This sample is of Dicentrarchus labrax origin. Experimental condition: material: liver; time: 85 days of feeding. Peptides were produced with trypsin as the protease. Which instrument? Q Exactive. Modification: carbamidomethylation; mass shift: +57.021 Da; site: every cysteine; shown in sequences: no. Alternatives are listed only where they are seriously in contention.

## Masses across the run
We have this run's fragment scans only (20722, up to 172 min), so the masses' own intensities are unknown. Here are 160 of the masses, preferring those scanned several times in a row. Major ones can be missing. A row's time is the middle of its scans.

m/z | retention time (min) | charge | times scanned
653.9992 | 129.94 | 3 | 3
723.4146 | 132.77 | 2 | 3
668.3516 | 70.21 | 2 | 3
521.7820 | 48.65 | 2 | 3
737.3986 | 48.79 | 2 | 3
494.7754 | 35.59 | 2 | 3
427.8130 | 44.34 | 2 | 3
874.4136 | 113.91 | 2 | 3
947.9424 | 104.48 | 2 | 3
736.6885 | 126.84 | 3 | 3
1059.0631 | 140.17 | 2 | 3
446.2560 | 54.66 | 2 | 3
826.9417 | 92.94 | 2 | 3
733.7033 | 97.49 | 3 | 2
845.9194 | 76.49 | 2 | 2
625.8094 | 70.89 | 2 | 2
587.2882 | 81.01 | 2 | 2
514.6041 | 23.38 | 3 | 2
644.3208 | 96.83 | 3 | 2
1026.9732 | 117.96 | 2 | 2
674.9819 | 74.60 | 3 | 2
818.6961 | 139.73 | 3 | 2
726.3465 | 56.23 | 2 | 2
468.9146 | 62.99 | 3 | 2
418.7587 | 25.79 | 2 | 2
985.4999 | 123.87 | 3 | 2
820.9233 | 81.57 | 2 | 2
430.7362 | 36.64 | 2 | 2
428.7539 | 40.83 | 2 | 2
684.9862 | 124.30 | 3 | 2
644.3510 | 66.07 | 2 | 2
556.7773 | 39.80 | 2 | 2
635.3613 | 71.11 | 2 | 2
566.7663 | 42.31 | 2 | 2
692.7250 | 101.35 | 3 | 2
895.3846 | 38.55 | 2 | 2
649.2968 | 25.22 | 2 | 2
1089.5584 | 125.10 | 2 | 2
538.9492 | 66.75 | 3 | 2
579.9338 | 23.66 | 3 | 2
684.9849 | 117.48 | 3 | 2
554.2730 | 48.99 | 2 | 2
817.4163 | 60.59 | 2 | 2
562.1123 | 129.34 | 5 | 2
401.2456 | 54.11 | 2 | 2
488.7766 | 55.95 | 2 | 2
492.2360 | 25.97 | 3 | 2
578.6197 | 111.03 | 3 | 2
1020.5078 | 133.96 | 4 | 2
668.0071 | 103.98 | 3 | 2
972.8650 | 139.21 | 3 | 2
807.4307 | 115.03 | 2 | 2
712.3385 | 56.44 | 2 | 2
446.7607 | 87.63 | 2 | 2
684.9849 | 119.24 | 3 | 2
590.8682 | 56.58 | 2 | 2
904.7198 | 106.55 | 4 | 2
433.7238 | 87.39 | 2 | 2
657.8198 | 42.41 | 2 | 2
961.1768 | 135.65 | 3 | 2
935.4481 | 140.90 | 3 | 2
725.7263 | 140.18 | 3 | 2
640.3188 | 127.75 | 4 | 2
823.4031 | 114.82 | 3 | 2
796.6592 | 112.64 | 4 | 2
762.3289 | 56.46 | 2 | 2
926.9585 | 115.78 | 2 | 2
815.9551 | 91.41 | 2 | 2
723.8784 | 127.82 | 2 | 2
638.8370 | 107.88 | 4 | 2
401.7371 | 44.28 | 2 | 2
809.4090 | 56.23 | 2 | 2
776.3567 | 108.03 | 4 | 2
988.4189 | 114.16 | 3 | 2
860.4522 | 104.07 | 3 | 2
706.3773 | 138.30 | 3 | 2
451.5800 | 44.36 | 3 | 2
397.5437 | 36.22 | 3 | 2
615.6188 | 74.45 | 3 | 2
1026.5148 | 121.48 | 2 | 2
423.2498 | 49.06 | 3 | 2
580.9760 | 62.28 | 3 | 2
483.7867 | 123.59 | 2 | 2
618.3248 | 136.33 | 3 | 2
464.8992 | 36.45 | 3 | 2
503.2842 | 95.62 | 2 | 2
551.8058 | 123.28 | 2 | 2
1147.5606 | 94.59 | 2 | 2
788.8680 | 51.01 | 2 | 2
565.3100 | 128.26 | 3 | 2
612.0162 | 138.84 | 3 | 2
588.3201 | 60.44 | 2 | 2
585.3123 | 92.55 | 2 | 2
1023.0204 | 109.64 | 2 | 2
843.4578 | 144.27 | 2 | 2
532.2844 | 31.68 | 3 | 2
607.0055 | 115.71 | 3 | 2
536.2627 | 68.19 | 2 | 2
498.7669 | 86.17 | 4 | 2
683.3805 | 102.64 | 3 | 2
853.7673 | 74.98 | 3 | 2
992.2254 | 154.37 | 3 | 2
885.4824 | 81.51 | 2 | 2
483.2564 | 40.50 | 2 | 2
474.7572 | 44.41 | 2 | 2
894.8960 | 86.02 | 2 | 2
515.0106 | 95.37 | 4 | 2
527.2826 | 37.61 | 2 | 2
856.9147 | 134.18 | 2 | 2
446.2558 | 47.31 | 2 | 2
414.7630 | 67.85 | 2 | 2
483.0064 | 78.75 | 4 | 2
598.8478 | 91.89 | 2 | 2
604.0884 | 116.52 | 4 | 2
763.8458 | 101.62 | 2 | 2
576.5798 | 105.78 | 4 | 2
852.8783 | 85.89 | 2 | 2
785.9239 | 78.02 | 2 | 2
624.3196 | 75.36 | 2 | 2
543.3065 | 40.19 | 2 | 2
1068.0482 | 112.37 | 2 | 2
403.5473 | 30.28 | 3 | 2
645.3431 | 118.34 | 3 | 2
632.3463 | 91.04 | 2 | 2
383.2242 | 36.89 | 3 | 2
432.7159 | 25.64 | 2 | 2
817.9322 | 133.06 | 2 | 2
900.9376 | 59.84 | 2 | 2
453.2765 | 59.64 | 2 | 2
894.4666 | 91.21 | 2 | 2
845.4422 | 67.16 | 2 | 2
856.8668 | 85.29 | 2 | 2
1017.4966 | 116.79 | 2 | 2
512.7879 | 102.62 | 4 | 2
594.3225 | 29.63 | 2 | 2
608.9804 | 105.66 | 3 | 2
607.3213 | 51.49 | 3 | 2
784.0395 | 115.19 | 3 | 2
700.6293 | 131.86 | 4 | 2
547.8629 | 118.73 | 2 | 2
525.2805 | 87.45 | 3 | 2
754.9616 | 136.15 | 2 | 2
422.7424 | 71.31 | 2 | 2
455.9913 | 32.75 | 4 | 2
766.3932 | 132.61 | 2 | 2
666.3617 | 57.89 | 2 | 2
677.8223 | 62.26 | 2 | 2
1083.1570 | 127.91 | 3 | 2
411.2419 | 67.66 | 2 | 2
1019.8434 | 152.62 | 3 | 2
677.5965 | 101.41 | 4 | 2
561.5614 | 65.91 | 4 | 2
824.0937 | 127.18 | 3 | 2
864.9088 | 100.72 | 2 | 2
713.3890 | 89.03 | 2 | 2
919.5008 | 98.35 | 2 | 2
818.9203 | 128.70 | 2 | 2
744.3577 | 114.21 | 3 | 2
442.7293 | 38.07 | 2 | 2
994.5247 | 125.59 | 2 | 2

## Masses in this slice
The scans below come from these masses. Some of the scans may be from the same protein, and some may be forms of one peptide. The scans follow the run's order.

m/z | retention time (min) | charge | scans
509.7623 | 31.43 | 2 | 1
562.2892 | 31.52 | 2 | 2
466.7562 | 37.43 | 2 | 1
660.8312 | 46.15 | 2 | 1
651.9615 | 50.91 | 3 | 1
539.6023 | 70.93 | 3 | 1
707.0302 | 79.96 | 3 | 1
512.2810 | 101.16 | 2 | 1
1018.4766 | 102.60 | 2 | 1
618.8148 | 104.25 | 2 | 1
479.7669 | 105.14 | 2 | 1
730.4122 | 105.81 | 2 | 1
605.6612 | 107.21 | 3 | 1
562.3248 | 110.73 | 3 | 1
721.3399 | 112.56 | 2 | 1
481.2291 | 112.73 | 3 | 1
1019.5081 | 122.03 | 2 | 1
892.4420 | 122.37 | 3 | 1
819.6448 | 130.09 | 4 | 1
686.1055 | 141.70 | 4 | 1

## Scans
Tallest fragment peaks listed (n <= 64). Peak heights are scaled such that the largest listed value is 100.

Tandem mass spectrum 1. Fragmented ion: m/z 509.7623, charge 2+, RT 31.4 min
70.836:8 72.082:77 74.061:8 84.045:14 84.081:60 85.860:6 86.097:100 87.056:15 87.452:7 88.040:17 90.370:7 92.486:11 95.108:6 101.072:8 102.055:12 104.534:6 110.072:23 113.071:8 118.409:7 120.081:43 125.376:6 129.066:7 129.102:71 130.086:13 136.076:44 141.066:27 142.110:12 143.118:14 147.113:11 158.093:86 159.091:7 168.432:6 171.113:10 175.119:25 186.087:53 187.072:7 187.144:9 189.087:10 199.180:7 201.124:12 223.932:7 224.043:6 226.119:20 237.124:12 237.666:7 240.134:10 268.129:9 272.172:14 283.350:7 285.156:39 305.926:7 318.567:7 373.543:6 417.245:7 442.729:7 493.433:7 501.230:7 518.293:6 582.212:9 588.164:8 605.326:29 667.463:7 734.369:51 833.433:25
Proposed peptide: NAVESTLER
Confidence: secure
Protein: Eukaryotic translation initiation factor 4 gamma, 1a (A0A8P4KB37)
Ions assigned:
* 86.097 = Imm-L/I
* 158.093 = a2
* 72.082 = Imm-V
* 186.087 = b2
* 734.369 = y6
* 285.156 = b3
* 605.326 = y5
* 175.119 = y1
* 833.433 = y7
* 87.056 = a1
* 143.118 = internal-AV-CO
* 84.045 = Imm-E-H2O
* 102.055 = Imm-E
* 189.087 = internal-ST
* 171.113 = internal-AV
* 268.129 = b3-NH3
* 74.061 = Imm-T
* 501.230 = b5
* 417.245 = y3
* 518.293 = y4

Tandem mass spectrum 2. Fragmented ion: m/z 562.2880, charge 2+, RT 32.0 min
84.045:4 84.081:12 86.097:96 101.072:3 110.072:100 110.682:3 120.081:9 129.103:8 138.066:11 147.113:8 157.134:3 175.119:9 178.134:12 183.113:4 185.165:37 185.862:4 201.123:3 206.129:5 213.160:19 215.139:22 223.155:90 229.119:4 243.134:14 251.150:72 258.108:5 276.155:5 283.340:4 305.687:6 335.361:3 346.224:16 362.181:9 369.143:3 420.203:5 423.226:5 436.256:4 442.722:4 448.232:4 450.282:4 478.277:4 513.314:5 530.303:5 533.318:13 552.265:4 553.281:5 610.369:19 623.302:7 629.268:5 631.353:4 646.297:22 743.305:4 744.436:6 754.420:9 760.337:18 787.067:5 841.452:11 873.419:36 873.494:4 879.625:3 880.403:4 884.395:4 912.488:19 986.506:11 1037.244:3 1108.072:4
Proposed peptide: HLLNPENMR
Confidence: secure
Protein: Presequence protease, mitochondrial (pitrm1, A0A8C4ICH9)
Ions assigned:
* 110.072 = Imm-H
* 86.097 = Imm-L/I
* 223.155 = a2
* 251.150 = b2
* 873.419 = y7
* 646.297 = y5
* 760.337 = y6
* 346.224 = b3-H2O
* 986.506 = y8
* 175.119 = y1
* 553.281 = precursor-H2O 2+
* 629.268 = y5-NH3
* 420.203 = y3
* 478.277 = b4
* 743.305 = y6-NH3
* 450.282 = a4
* 84.045 = Imm-E-H2O

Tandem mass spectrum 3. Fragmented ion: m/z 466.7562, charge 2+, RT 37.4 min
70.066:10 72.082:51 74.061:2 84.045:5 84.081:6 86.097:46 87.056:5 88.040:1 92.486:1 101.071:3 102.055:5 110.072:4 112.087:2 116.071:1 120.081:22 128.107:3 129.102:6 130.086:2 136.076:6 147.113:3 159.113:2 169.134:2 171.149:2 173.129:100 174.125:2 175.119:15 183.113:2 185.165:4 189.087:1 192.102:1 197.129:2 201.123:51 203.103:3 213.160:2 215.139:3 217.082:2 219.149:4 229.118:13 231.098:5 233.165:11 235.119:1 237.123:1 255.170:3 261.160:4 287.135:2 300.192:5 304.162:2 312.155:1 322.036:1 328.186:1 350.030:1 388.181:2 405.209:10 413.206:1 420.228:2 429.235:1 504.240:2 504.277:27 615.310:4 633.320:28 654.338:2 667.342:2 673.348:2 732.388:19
Proposed peptide: SLVEVTER
Confidence: secure
Protein: Presequence protease, mitochondrial (pitrm1, A0A8C4ICH9)
Ions assigned:
* 173.129 = a2
* 72.082 = Imm-V
* 201.123 = b2
* 86.097 = Imm-L/I
* 633.320 = y5
* 504.277 = y4
* 732.388 = y6
* 175.119 = y1
* 229.118 = internal-VE
* 405.209 = y3
* 102.055 = Imm-E
* 231.098 = internal-TE
* 84.045 = Imm-E-H2O
* 300.192 = b3
* 615.310 = y5-H2O
* 185.165 = internal-LV-CO
* 203.103 = internal-TE-CO
* 74.061 = Imm-T
* 388.181 = y3-NH3
* 304.162 = y2
* 183.113 = b2-H2O
* 112.087 = Imm-R-NH3
* 287.135 = y2-NH3
* 213.160 = internal-LV
* 328.186 = internal-VEV
* 429.235 = b4

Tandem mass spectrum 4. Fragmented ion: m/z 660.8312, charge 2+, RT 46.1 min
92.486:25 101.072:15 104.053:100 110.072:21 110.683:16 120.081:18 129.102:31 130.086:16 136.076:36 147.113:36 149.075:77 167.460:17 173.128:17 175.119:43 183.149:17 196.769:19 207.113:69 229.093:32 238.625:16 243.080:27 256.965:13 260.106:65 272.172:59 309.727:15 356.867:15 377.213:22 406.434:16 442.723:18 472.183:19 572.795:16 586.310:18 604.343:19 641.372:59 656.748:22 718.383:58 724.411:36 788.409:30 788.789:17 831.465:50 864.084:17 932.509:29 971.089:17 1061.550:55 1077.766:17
Proposed peptide: MQETLNNITTR
Confidence: secure
Protein: Spartin (spartb, A0A8C4NWV5)
Ions assigned:
* 104.053 = Imm-M
* 260.106 = b2
* 718.383 = y6
* 1061.550 = y9
* 831.465 = y7
* 175.119 = y1
* 932.509 = y8
* 243.080 = b2-NH3
* 377.213 = y3
* 472.183 = b4-H2O
* 604.343 = y5
* 586.310 = y10-H2O 2+
* 101.072 = Imm-Q

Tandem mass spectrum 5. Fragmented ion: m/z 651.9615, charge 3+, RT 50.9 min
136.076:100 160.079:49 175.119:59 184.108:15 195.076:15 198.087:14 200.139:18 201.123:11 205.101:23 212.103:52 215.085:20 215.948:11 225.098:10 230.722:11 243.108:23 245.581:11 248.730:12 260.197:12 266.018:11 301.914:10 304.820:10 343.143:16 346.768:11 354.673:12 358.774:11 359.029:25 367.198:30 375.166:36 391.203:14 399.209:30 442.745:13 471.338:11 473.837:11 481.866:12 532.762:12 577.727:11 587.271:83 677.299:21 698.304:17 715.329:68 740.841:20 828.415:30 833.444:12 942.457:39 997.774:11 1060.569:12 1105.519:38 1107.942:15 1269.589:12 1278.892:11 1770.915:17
Proposed peptide: MTQNPNYYNLQGMSHR
Confidence: probable
Protein: U5 small nuclear ribonucleoprotein 200 kDa helicase (snrnp200, A0A8C4EB94)
Ions assigned:
* 136.076 = Imm-Y
* 587.271 = y5
* 715.329 = y6
* 175.119 = y1
* 212.103 = internal-NP
* 942.457 = y8
* 1105.519 = y9
* 375.166 = internal-PNY
* 399.209 = y3
* 828.415 = y7
* 205.101 = a2
* 243.108 = internal-QN
* 215.085 = b2-H2O
* 698.304 = y6-NH3
* 343.143 = b3-H2O
* 184.108 = internal-NP-CO
* 225.098 = internal-SH

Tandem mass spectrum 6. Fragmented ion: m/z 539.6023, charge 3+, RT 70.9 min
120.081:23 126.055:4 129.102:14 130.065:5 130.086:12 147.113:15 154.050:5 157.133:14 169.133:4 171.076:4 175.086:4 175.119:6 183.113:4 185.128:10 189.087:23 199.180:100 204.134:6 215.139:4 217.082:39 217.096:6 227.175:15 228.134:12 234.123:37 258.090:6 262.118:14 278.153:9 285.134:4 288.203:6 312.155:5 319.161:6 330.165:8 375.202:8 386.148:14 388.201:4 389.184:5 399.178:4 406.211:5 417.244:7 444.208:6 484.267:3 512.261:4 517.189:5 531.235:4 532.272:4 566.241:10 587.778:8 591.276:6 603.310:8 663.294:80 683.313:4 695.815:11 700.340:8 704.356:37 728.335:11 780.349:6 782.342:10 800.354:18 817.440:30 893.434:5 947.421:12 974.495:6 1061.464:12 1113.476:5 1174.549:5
Proposed peptide: LISELNFHPCQMK
Confidence: secure
Protein: Presequence protease, mitochondrial (pitrm1, A0A8C4ICH9)
Ions assigned:
* 199.180 = a2
* 663.294 = y5
* 217.082 = internal-SE
* 234.123 = internal-NF-CO
* 817.440 = b7
* 120.081 = Imm-F
* 189.087 = internal-SE-CO
* 800.354 = y6
* 227.175 = b2
* 147.113 = y1
* 129.102 = y1-H2O
* 386.148 = internal-PCQ
* 262.118 = internal-NF
* 947.421 = y7
* 228.134 = internal-LN
* 1061.464 = y8
* 130.086 = y1-NH3
* 695.815 = y11 2+
* 566.241 = y4
* 278.153 = y2
* 375.202 = internal-LNF
* 330.165 = internal-ISE
* 587.778 = y9 2+
* 444.208 = internal-SELN
* 258.090 = internal-PC
* 517.189 = internal-PCQM
* 406.211 = y3
* 1174.549 = y9
* 389.184 = y3-NH3
* 312.155 = internal-ISE-H2O
* 512.261 = internal-LNFH
* 388.201 = y3-H2O
* 285.134 = internal-FH
* 399.178 = internal-NFH
* 531.235 = y8 2+

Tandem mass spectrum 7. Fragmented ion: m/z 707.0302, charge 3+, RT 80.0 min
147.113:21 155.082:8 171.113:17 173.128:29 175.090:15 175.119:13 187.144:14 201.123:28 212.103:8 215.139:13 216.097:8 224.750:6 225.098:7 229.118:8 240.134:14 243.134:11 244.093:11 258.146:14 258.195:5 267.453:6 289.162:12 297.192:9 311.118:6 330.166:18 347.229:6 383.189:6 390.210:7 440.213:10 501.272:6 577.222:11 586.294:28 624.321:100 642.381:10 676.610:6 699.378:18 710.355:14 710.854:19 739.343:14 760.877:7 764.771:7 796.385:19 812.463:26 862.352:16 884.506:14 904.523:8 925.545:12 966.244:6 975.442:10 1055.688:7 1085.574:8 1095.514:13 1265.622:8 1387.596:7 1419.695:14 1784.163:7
Proposed peptide: AVSLEVTPGGIDQIDPHTNR
Confidence: secure
Protein: J domain-containing protein (LOC127369371, A0A8P4K5E8)
Ions assigned:
* 624.321 = y5
* 710.854 = y13 2+ 13C
* 330.166 = internal-SLE
* 171.113 = b2
* 1419.695 = y13
* 739.343 = y6
* 240.134 = b3-H2O
* 258.146 = b3
* 710.355 = y13 2+
* 175.119 = y1
* 1095.514 = y9
* 289.162 = y2
* 440.213 = internal-PGGID
* 1265.622 = y11
* 212.103 = internal-PGG
* 390.210 = y3
* 760.877 = y14 2+

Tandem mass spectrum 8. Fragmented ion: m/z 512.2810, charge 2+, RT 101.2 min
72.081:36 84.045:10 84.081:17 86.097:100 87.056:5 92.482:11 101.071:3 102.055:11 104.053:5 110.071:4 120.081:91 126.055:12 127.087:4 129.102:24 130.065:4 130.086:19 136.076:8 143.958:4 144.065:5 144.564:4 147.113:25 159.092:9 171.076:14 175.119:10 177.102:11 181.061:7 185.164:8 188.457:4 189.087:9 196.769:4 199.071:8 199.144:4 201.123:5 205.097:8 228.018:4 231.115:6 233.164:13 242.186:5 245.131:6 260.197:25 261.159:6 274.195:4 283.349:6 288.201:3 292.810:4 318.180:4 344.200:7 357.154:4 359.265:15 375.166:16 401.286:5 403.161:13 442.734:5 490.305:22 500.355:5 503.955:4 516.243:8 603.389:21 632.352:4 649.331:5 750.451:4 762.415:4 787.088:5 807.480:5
Proposed peptide: ESGFLMVLK
Confidence: secure
Protein: COX assembly mitochondrial protein (cmc1, A0A8P4K532)
Ions assigned:
* 86.097 = Imm-L/I
* 120.081 = Imm-F
* 72.081 = Imm-V
* 147.113 = y1
* 260.197 = y2
* 129.102 = y1-H2O
* 490.305 = y4
* 603.389 = y5
* 130.086 = y1-NH3
* 84.081 = Imm-K-NH3
* 359.265 = y3
* 403.161 = b4-H2O
* 233.164 = internal-FL-CO
* 177.102 = internal-GF-CO
* 102.055 = a1
* 84.045 = Imm-E-H2O
* 189.087 = a2
* 199.071 = b2-H2O
* 516.243 = b5-H2O
* 205.097 = internal-GF
* 344.200 = internal-LMV
* 231.115 = internal-MV
* 245.131 = internal-LM
* 261.159 = internal-FL
* 242.186 = y2-H2O
* 807.480 = y7
* 104.053 = Imm-M
* 318.180 = internal-GFL
* 750.451 = y6

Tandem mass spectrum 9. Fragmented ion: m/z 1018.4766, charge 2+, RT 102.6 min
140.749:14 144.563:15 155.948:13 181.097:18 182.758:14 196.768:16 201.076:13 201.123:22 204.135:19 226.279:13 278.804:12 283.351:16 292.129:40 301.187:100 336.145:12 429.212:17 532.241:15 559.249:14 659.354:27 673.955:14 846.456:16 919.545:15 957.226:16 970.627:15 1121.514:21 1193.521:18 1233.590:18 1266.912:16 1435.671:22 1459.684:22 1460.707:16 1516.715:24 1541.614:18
Proposed peptide: EVYQGPELDCSVGGLMPGK
Confidence: probable
Protein: Fibronectin type-III domain-containing protein 3A (A0A8C4INW9)
Ions assigned:
* 301.187 = y3
* 659.354 = y7
* 1516.715 = y15
* 1459.684 = y14
* 201.123 = a2
* 204.135 = y2
* 1233.590 = y12
* 559.249 = b5-H2O

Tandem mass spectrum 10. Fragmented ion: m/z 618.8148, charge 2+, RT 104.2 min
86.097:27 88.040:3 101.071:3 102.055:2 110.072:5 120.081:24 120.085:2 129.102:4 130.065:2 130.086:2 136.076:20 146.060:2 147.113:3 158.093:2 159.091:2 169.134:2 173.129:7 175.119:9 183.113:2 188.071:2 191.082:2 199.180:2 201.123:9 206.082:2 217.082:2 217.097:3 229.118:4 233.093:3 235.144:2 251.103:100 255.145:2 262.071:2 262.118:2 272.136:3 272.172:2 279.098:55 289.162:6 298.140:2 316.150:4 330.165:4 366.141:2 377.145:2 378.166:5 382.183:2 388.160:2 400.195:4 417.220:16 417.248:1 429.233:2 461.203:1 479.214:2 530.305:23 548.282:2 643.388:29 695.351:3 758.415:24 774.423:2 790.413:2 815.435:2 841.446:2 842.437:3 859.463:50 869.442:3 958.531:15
Proposed peptide: DYVTDLIQNR
Confidence: secure
Protein: Phosphomevalonate kinase (pmvk, A0A8P4K7H6)
Ions assigned:
* 251.103 = a2
* 279.098 = b2
* 859.463 = y7
* 643.388 = y5
* 86.097 = Imm-L/I
* 758.415 = y6
* 530.305 = y4
* 136.076 = Imm-Y
* 417.220 = y3
* 958.531 = y8
* 201.123 = internal-VT
* 175.119 = y1
* 173.129 = internal-VT-CO
* 289.162 = y2
* 378.166 = b3
* 316.150 = internal-VTD
* 400.195 = y3-NH3
* 330.165 = internal-TDL
* 229.118 = internal-DL
* 842.437 = y7-NH3
* 272.136 = y2-NH3
* 88.040 = a1
* 101.071 = Imm-Q
* 298.140 = internal-VTD-H2O
* 158.093 = y1-NH3
* 183.113 = internal-VT-H2O
* 479.214 = b4
* 217.082 = internal-TD
* 841.446 = y7-H2O
* 429.233 = internal-VTDL
* 461.203 = b4-H2O

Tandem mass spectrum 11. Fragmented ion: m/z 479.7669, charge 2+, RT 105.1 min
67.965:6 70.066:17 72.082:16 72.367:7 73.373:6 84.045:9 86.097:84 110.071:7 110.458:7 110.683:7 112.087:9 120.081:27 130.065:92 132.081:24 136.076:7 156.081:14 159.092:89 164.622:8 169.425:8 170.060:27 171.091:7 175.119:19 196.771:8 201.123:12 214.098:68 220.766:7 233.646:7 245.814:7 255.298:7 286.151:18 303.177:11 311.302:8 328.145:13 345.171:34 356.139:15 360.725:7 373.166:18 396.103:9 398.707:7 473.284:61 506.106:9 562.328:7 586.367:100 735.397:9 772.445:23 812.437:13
Proposed peptide: WWLGLQR
Confidence: secure
Protein: CMP-N-acetylneuraminate-beta-galactosamide-alpha-2,3-sialyltransferase 2 (st3gal8, A0A8P4GHT6)
Ions assigned:
* 586.367 = y5
* 159.092 = Imm-W
* 86.097 = Imm-L/I
* 473.284 = y4
* 345.171 = a2
* 772.445 = y6
* 175.119 = y1
* 286.151 = y2-NH3
* 373.166 = b2
* 303.177 = y2
* 112.087 = Imm-R-NH3
* 84.045 = Imm-Q-NH3

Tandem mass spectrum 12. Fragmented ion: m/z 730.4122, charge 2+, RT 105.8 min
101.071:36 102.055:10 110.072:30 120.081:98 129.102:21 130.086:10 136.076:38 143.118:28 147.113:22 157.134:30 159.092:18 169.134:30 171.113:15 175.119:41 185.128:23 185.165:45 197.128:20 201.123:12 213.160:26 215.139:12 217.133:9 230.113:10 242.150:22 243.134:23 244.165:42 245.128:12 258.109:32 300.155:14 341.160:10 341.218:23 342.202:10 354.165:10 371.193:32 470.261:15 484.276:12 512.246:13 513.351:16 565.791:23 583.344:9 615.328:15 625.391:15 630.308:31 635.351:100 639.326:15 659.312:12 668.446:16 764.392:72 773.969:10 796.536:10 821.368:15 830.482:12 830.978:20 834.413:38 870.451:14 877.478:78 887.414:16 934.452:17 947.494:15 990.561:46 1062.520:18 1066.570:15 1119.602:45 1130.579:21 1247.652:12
Proposed peptide: VLQELIEPYSLR
Confidence: secure
Protein: Bifunctional coenzyme A synthase (COASY, E6ZHF6)
Ions assigned:
* 635.351 = y5
* 877.478 = y7
* 764.392 = y6
* 990.561 = y8
* 1119.602 = y9
* 185.165 = a2
* 175.119 = y1
* 136.076 = Imm-Y
* 101.071 = Imm-Q
* 371.193 = internal-LQE
* 213.160 = b2
* 341.218 = b3
* 615.328 = y10-H2O 2+
* 470.261 = b4
* 484.276 = internal-LQEL
* 1247.652 = y10
* 102.055 = Imm-E
* 583.344 = b5

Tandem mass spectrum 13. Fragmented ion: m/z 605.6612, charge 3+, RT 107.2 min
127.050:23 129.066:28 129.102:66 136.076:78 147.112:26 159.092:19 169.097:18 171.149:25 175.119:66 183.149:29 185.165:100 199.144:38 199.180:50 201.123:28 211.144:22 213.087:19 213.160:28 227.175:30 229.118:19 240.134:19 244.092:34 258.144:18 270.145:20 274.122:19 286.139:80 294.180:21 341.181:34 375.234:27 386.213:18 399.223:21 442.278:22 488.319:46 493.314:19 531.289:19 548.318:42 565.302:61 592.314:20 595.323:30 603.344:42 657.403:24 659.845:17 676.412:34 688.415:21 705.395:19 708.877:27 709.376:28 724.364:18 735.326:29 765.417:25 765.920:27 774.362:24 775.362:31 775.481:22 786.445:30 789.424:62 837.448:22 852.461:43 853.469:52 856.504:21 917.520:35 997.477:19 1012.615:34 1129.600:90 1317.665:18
Proposed peptide: GDIIVSTPDKWDILSR
Confidence: secure
Protein: U5 small nuclear ribonucleoprotein 200 kDa helicase (snrnp200, A0A8C4EB94)
Ions assigned:
* 1129.600 = y9
* 286.139 = b3
* 175.119 = y1
* 789.424 = y6
* 565.302 = y9 2+
* 488.319 = y4
* 603.344 = y5
* 917.520 = y7
* 341.181 = internal-PDK
* 709.376 = y12 2+ 13C
* 375.234 = y3
* 708.877 = y12 2+
* 765.920 = y13 2+ 13C
* 765.417 = y13 2+
* 399.223 = b4
* 159.092 = Imm-W
* 258.144 = a3
* 386.213 = y6-H2O 2+

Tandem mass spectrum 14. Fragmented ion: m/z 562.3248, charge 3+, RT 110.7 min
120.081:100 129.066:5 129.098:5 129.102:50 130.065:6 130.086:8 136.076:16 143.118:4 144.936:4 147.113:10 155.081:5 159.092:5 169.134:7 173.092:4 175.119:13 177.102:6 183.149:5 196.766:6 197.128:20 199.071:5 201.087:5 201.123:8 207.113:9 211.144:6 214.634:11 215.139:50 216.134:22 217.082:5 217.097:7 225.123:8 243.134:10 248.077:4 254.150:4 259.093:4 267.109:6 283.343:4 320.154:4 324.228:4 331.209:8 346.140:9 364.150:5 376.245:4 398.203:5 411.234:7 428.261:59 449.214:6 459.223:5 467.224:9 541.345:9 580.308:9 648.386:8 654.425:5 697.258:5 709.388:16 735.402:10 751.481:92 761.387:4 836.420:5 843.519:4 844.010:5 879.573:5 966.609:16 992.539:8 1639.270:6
Proposed peptide: ELFSELSKPLLPVGR
Confidence: secure
Protein: a variant or close relative of Eukaryotic translation initiation factor 4 gamma, 1a (A0A8P4KB37)
Ions assigned:
* 120.081 = Imm-F
* 751.481 = y7
* 428.261 = y4
* 215.139 = a2
* 216.134 = internal-SK
* 197.128 = internal-PV
* 966.609 = y9
* 175.119 = y1
* 214.634 = y4 2+
* 243.134 = b2
* 541.345 = y5
* 346.140 = internal-FSE-H2O
* 201.123 = internal-LS
* 331.209 = y3
* 648.386 = y12 2+
* 225.123 = b2-H2O
* 411.234 = y4-NH3
* 169.134 = internal-PV-CO
* 211.144 = internal-PL
* 459.223 = b4-H2O
* 364.150 = internal-FSE
* 217.082 = internal-SE
* 183.149 = internal-PL-CO
* 199.071 = internal-SE-H2O
* 879.573 = y8
* 654.425 = y6
* 254.150 = internal-PVG
* 376.245 = y7 2+
* 324.228 = internal-PLL

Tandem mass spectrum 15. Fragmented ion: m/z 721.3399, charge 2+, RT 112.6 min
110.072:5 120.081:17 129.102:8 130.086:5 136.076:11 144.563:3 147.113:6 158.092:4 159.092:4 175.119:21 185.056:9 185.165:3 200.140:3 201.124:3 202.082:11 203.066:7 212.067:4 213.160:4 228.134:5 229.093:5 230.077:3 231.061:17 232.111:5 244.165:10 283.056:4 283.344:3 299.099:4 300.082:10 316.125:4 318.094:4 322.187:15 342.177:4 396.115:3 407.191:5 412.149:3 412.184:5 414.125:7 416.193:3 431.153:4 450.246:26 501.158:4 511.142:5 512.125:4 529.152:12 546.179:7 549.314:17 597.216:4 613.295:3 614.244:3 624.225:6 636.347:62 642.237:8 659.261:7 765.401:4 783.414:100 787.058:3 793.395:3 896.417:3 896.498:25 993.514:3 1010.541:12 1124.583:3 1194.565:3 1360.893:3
Proposed peptide: DDSNNLFSVQFR
Confidence: secure
Protein: Presequence protease, mitochondrial (pitrm1, A0A8C4ICH9)
Ions assigned:
* 783.414 = y6
* 636.347 = y5
* 450.246 = y3
* 896.498 = y7
* 175.119 = y1
* 120.081 = Imm-F
* 231.061 = b2
* 549.314 = y4
* 322.187 = y2
* 529.152 = b5-NH3
* 1010.541 = y8
* 202.082 = internal-SN
* 300.082 = b3-H2O
* 642.237 = b6-NH3
* 414.125 = b4-H2O
* 203.066 = a2
* 659.261 = b6
* 546.179 = b5
* 228.134 = internal-NL
* 229.093 = internal-NN
* 158.092 = y1-NH3
* 765.401 = y6-H2O
* 316.125 = internal-SNN
* 318.094 = b3
* 431.153 = internal-DSNN
* 342.177 = internal-NNL
* 1124.583 = y9
* 200.140 = internal-NL-CO
* 993.514 = y8-NH3

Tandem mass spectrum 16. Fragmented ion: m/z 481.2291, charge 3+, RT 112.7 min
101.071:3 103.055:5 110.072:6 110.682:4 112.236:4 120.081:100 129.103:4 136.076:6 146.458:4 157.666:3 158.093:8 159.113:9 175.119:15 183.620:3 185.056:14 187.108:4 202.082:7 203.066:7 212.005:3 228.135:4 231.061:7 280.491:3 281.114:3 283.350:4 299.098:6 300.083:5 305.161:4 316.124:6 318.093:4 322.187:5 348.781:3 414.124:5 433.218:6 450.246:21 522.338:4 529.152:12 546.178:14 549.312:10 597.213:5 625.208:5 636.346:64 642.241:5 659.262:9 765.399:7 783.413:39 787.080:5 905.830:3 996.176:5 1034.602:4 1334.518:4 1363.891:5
Same neutral mass as scan 15, at another charge and at about the same time. Shared peaks include scan 15's b5, b6, y1, y2, y3, y4, y5 and y6.
Proposed peptide: DDSNNLFSVQFR
Confidence: secure
Protein: Presequence protease, mitochondrial (pitrm1, A0A8C4ICH9)
Ions assigned:
* 120.081 = Imm-F
* 636.346 = y5
* 783.413 = y6
* 450.246 = y3
* 175.119 = y1
* 546.178 = b5
* 529.152 = b5-NH3
* 549.312 = y4
* 159.113 = internal-SV-CO
* 659.262 = b6
* 158.093 = y1-NH3
* 202.082 = internal-SN
* 231.061 = b2
* 765.399 = y6-H2O
* 203.066 = a2
* 316.124 = internal-SNN
* 433.218 = y3-NH3
* 322.187 = y2
* 642.241 = b6-NH3
* 300.083 = b3-H2O
* 414.124 = b4-H2O
* 228.135 = internal-NL
* 305.161 = y2-NH3
* 187.108 = internal-SV
* 318.093 = b3
* 101.071 = Imm-Q

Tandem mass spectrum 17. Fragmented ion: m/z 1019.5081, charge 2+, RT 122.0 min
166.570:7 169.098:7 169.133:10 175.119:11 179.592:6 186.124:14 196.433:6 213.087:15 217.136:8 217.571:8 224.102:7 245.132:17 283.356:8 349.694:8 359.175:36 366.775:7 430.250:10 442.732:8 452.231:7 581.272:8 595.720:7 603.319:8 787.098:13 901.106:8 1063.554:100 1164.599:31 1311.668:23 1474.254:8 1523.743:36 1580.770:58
Proposed peptide: LMNVGPDFTPSYLGNLGSR
Confidence: secure
Protein: Eukaryotic translation initiation factor 4 gamma, 1a (A0A8P4KB37)
Ions assigned:
* 1063.554 = y10
* 1580.770 = y15
* 359.175 = b3
* 1523.743 = y14
* 1164.599 = y11
* 1311.668 = y12
* 245.132 = b2
* 213.087 = internal-PD
* 175.119 = y1
* 603.319 = y6
* 217.136 = a2

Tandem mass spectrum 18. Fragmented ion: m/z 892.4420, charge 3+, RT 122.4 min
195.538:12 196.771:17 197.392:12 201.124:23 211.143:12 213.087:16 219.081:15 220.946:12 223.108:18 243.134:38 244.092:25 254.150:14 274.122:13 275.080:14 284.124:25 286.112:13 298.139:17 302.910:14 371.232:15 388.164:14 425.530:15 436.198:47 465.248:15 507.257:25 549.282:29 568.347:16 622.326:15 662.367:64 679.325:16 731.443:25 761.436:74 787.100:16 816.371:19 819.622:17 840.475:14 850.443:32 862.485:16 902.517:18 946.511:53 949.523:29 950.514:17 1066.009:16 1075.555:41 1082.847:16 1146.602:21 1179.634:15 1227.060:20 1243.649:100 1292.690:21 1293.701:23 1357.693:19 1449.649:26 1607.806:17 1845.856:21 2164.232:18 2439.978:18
Proposed peptide: SGSKFPVFSMSYNPAENAVLLCTR
Confidence: probable
Protein: Coatomer subunit alpha (copa, A0A8C4DT67)
Ions assigned:
* 1243.649 = y11
* 761.436 = y6
* 662.367 = y5
* 946.511 = y8
* 436.198 = y3
* 1075.555 = y9
* 850.443 = b8
* 549.282 = y4
* 244.092 = internal-EN
* 507.257 = b5
* 1146.602 = y10
* 1357.693 = y12
* 298.139 = internal-PAE
* 219.081 = internal-SM
* 622.326 = y11 2+
* 465.248 = y8-NH3 2+
* 274.122 = internal-LC

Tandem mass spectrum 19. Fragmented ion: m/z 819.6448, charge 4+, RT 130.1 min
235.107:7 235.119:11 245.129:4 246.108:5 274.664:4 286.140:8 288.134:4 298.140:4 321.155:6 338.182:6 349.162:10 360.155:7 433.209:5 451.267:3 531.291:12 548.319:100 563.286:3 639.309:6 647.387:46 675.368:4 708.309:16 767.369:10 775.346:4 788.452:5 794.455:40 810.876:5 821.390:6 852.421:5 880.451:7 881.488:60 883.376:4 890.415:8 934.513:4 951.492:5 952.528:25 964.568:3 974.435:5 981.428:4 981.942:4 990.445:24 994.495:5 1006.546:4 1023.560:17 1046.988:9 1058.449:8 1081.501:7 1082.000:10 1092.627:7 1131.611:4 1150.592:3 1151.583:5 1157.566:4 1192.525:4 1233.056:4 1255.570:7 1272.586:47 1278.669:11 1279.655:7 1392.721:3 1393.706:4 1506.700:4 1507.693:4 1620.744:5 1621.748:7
Proposed peptide: TLTDAHQLNYDPHNPFDLCAASFVPLYR
Confidence: secure
Protein: Coatomer subunit alpha (copa, A0A8C4DT67)
Ions assigned:
* 548.319 = y4
* 881.488 = y7
* 1272.586 = b11
* 647.387 = y5
* 794.455 = y6
* 952.528 = y8
* 990.445 = b17 2+
* 1023.560 = y9
* 708.309 = internal-PHNPFD
* 531.291 = y4-NH3
* 235.119 = internal-PH
* 1278.669 = y11-H2O
* 349.162 = internal-PHN
* 767.369 = b7
* 1046.988 = b18 2+
* 880.451 = b8
* 360.155 = internal-PFD
* 235.107 = internal-SF
* 1279.655 = y11-NH3
* 1255.570 = b11-NH3
* 1621.748 = b14 13C
* 639.309 = b6
* 321.155 = y2-NH3
* 338.182 = y2
* 810.876 = b14 2+
* 994.495 = b9
* 1620.744 = b14
* 934.513 = y8-H2O
* 1157.566 = b10
* 1507.693 = b13 13C
* 274.664 = y4 2+
* 981.942 = b17-NH3 2+
* 1233.056 = b22-NH3 2+
* 775.346 = b20 3+
* 245.129 = internal-PF
* 1506.700 = b13
* 1393.706 = y12-H2O
* 451.267 = y3

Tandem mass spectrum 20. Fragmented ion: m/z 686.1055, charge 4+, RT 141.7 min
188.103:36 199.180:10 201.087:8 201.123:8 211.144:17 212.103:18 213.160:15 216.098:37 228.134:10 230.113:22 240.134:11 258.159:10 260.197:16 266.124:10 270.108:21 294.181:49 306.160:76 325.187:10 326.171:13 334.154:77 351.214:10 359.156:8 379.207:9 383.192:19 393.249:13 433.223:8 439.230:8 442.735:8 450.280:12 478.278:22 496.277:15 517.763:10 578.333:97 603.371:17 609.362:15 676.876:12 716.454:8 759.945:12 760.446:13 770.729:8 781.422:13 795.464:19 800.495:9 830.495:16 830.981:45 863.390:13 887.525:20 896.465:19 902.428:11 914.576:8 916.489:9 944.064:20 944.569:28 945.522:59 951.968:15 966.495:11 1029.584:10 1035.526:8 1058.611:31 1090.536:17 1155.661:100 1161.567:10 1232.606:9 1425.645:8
Proposed peptide: FWVLGAHPNLNLFAAGHDSGMIVFK
Confidence: probable
Protein: Coatomer subunit alpha (copa, A0A8C4DT67)
Ions assigned:
* 334.154 = b2
* 306.160 = a2
* 294.181 = y2
* 1090.536 = y10
* 393.249 = y3
* 781.422 = y7
* 1161.567 = y11
* 325.187 = internal-PNL
* 266.124 = internal-GAH
* 1232.606 = y12
* 379.207 = internal-LGAH
* 433.223 = b3
* 439.230 = internal-PNLN
Looks chimeric with: NTPLDNLTELLK/2 at m/z 685.88, with b2 216.098, y2 260.197, y5 603.371, y6 716.454, y7 830.495, y8 945.522, y9 1058.611, y10 1155.661

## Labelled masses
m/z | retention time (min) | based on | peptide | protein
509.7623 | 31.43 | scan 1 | NAVESTLER | Eukaryotic translation initiation factor 4 gamma, 1a (A0A8P4KB37)
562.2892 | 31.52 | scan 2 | HLLNPENMR | pitrm1
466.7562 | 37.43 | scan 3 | SLVEVTER | pitrm1
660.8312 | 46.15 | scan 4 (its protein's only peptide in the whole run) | MQETLNNITTR | spartb (rests on one peptide)
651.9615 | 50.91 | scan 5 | MTQNPNYYNLQGMSHR | snrnp200
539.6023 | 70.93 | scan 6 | LISELNFHPCQMK | pitrm1
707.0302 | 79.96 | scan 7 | AVSLEVTPGGIDQIDPHTNR | J domain-containing protein (A0A8P4K5E8)
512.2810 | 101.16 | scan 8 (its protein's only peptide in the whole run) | ESGFLMVLK | cmc1 (rests on one peptide)
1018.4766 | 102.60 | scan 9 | EVYQGPELDCSVGGLMPGK | Fibronectin type-III domain-containing protein 3A (A0A8C4INW9)
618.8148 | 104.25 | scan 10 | DYVTDLIQNR | pmvk
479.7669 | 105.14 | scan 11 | WWLGLQR | st3gal8
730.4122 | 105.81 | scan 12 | VLQELIEPYSLR | COASY
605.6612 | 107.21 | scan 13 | GDIIVSTPDKWDILSR | snrnp200
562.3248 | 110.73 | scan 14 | ELFSELSKPLLPVGR | a variant or close relative of Eukaryotic translation initiation factor 4 gamma, 1a (A0A8P4KB37)
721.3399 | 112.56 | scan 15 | DDSNNLFSVQFR | pitrm1
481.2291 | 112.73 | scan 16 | DDSNNLFSVQFR | pitrm1
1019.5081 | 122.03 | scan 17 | LMNVGPDFTPSYLGNLGSR | Eukaryotic translation initiation factor 4 gamma, 1a (A0A8P4KB37)
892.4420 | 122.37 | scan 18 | SGSKFPVFSMSYNPAENAVLLCTR | copa
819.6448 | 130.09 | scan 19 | TLTDAHQLNYDPHNPFDLCAASFVPLYR | copa
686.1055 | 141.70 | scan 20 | FWVLGAHPNLNLFAAGHDSGMIVFK | copa

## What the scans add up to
- Scans 1, 14 and 17: 3 peptides of Eukaryotic translation initiation factor 4 gamma, 1a (A0A8P4KB37) or of its close relatives.
- Scans 2, 3, 6, 15 and 16: 4 peptides of Presequence protease, mitochondrial (pitrm1, A0A8C4ICH9). These scans cover residues 80-91, 768-776, 831-843 and 988-995 of its 1025 residues.
- Scans 5 and 13: 2 peptides of U5 small nuclear ribonucleoprotein 200 kDa helicase (snrnp200, A0A8C4EB94). These scans cover residues 1420-1435 and 1763-1778 of its 2137 residues.
- Scans 18, 19 and 20: 3 peptides of Coatomer subunit alpha (copa, A0A8C4DT67). These scans cover residues 294-318, 359-382 and 1149-1176 of its 1222 residues.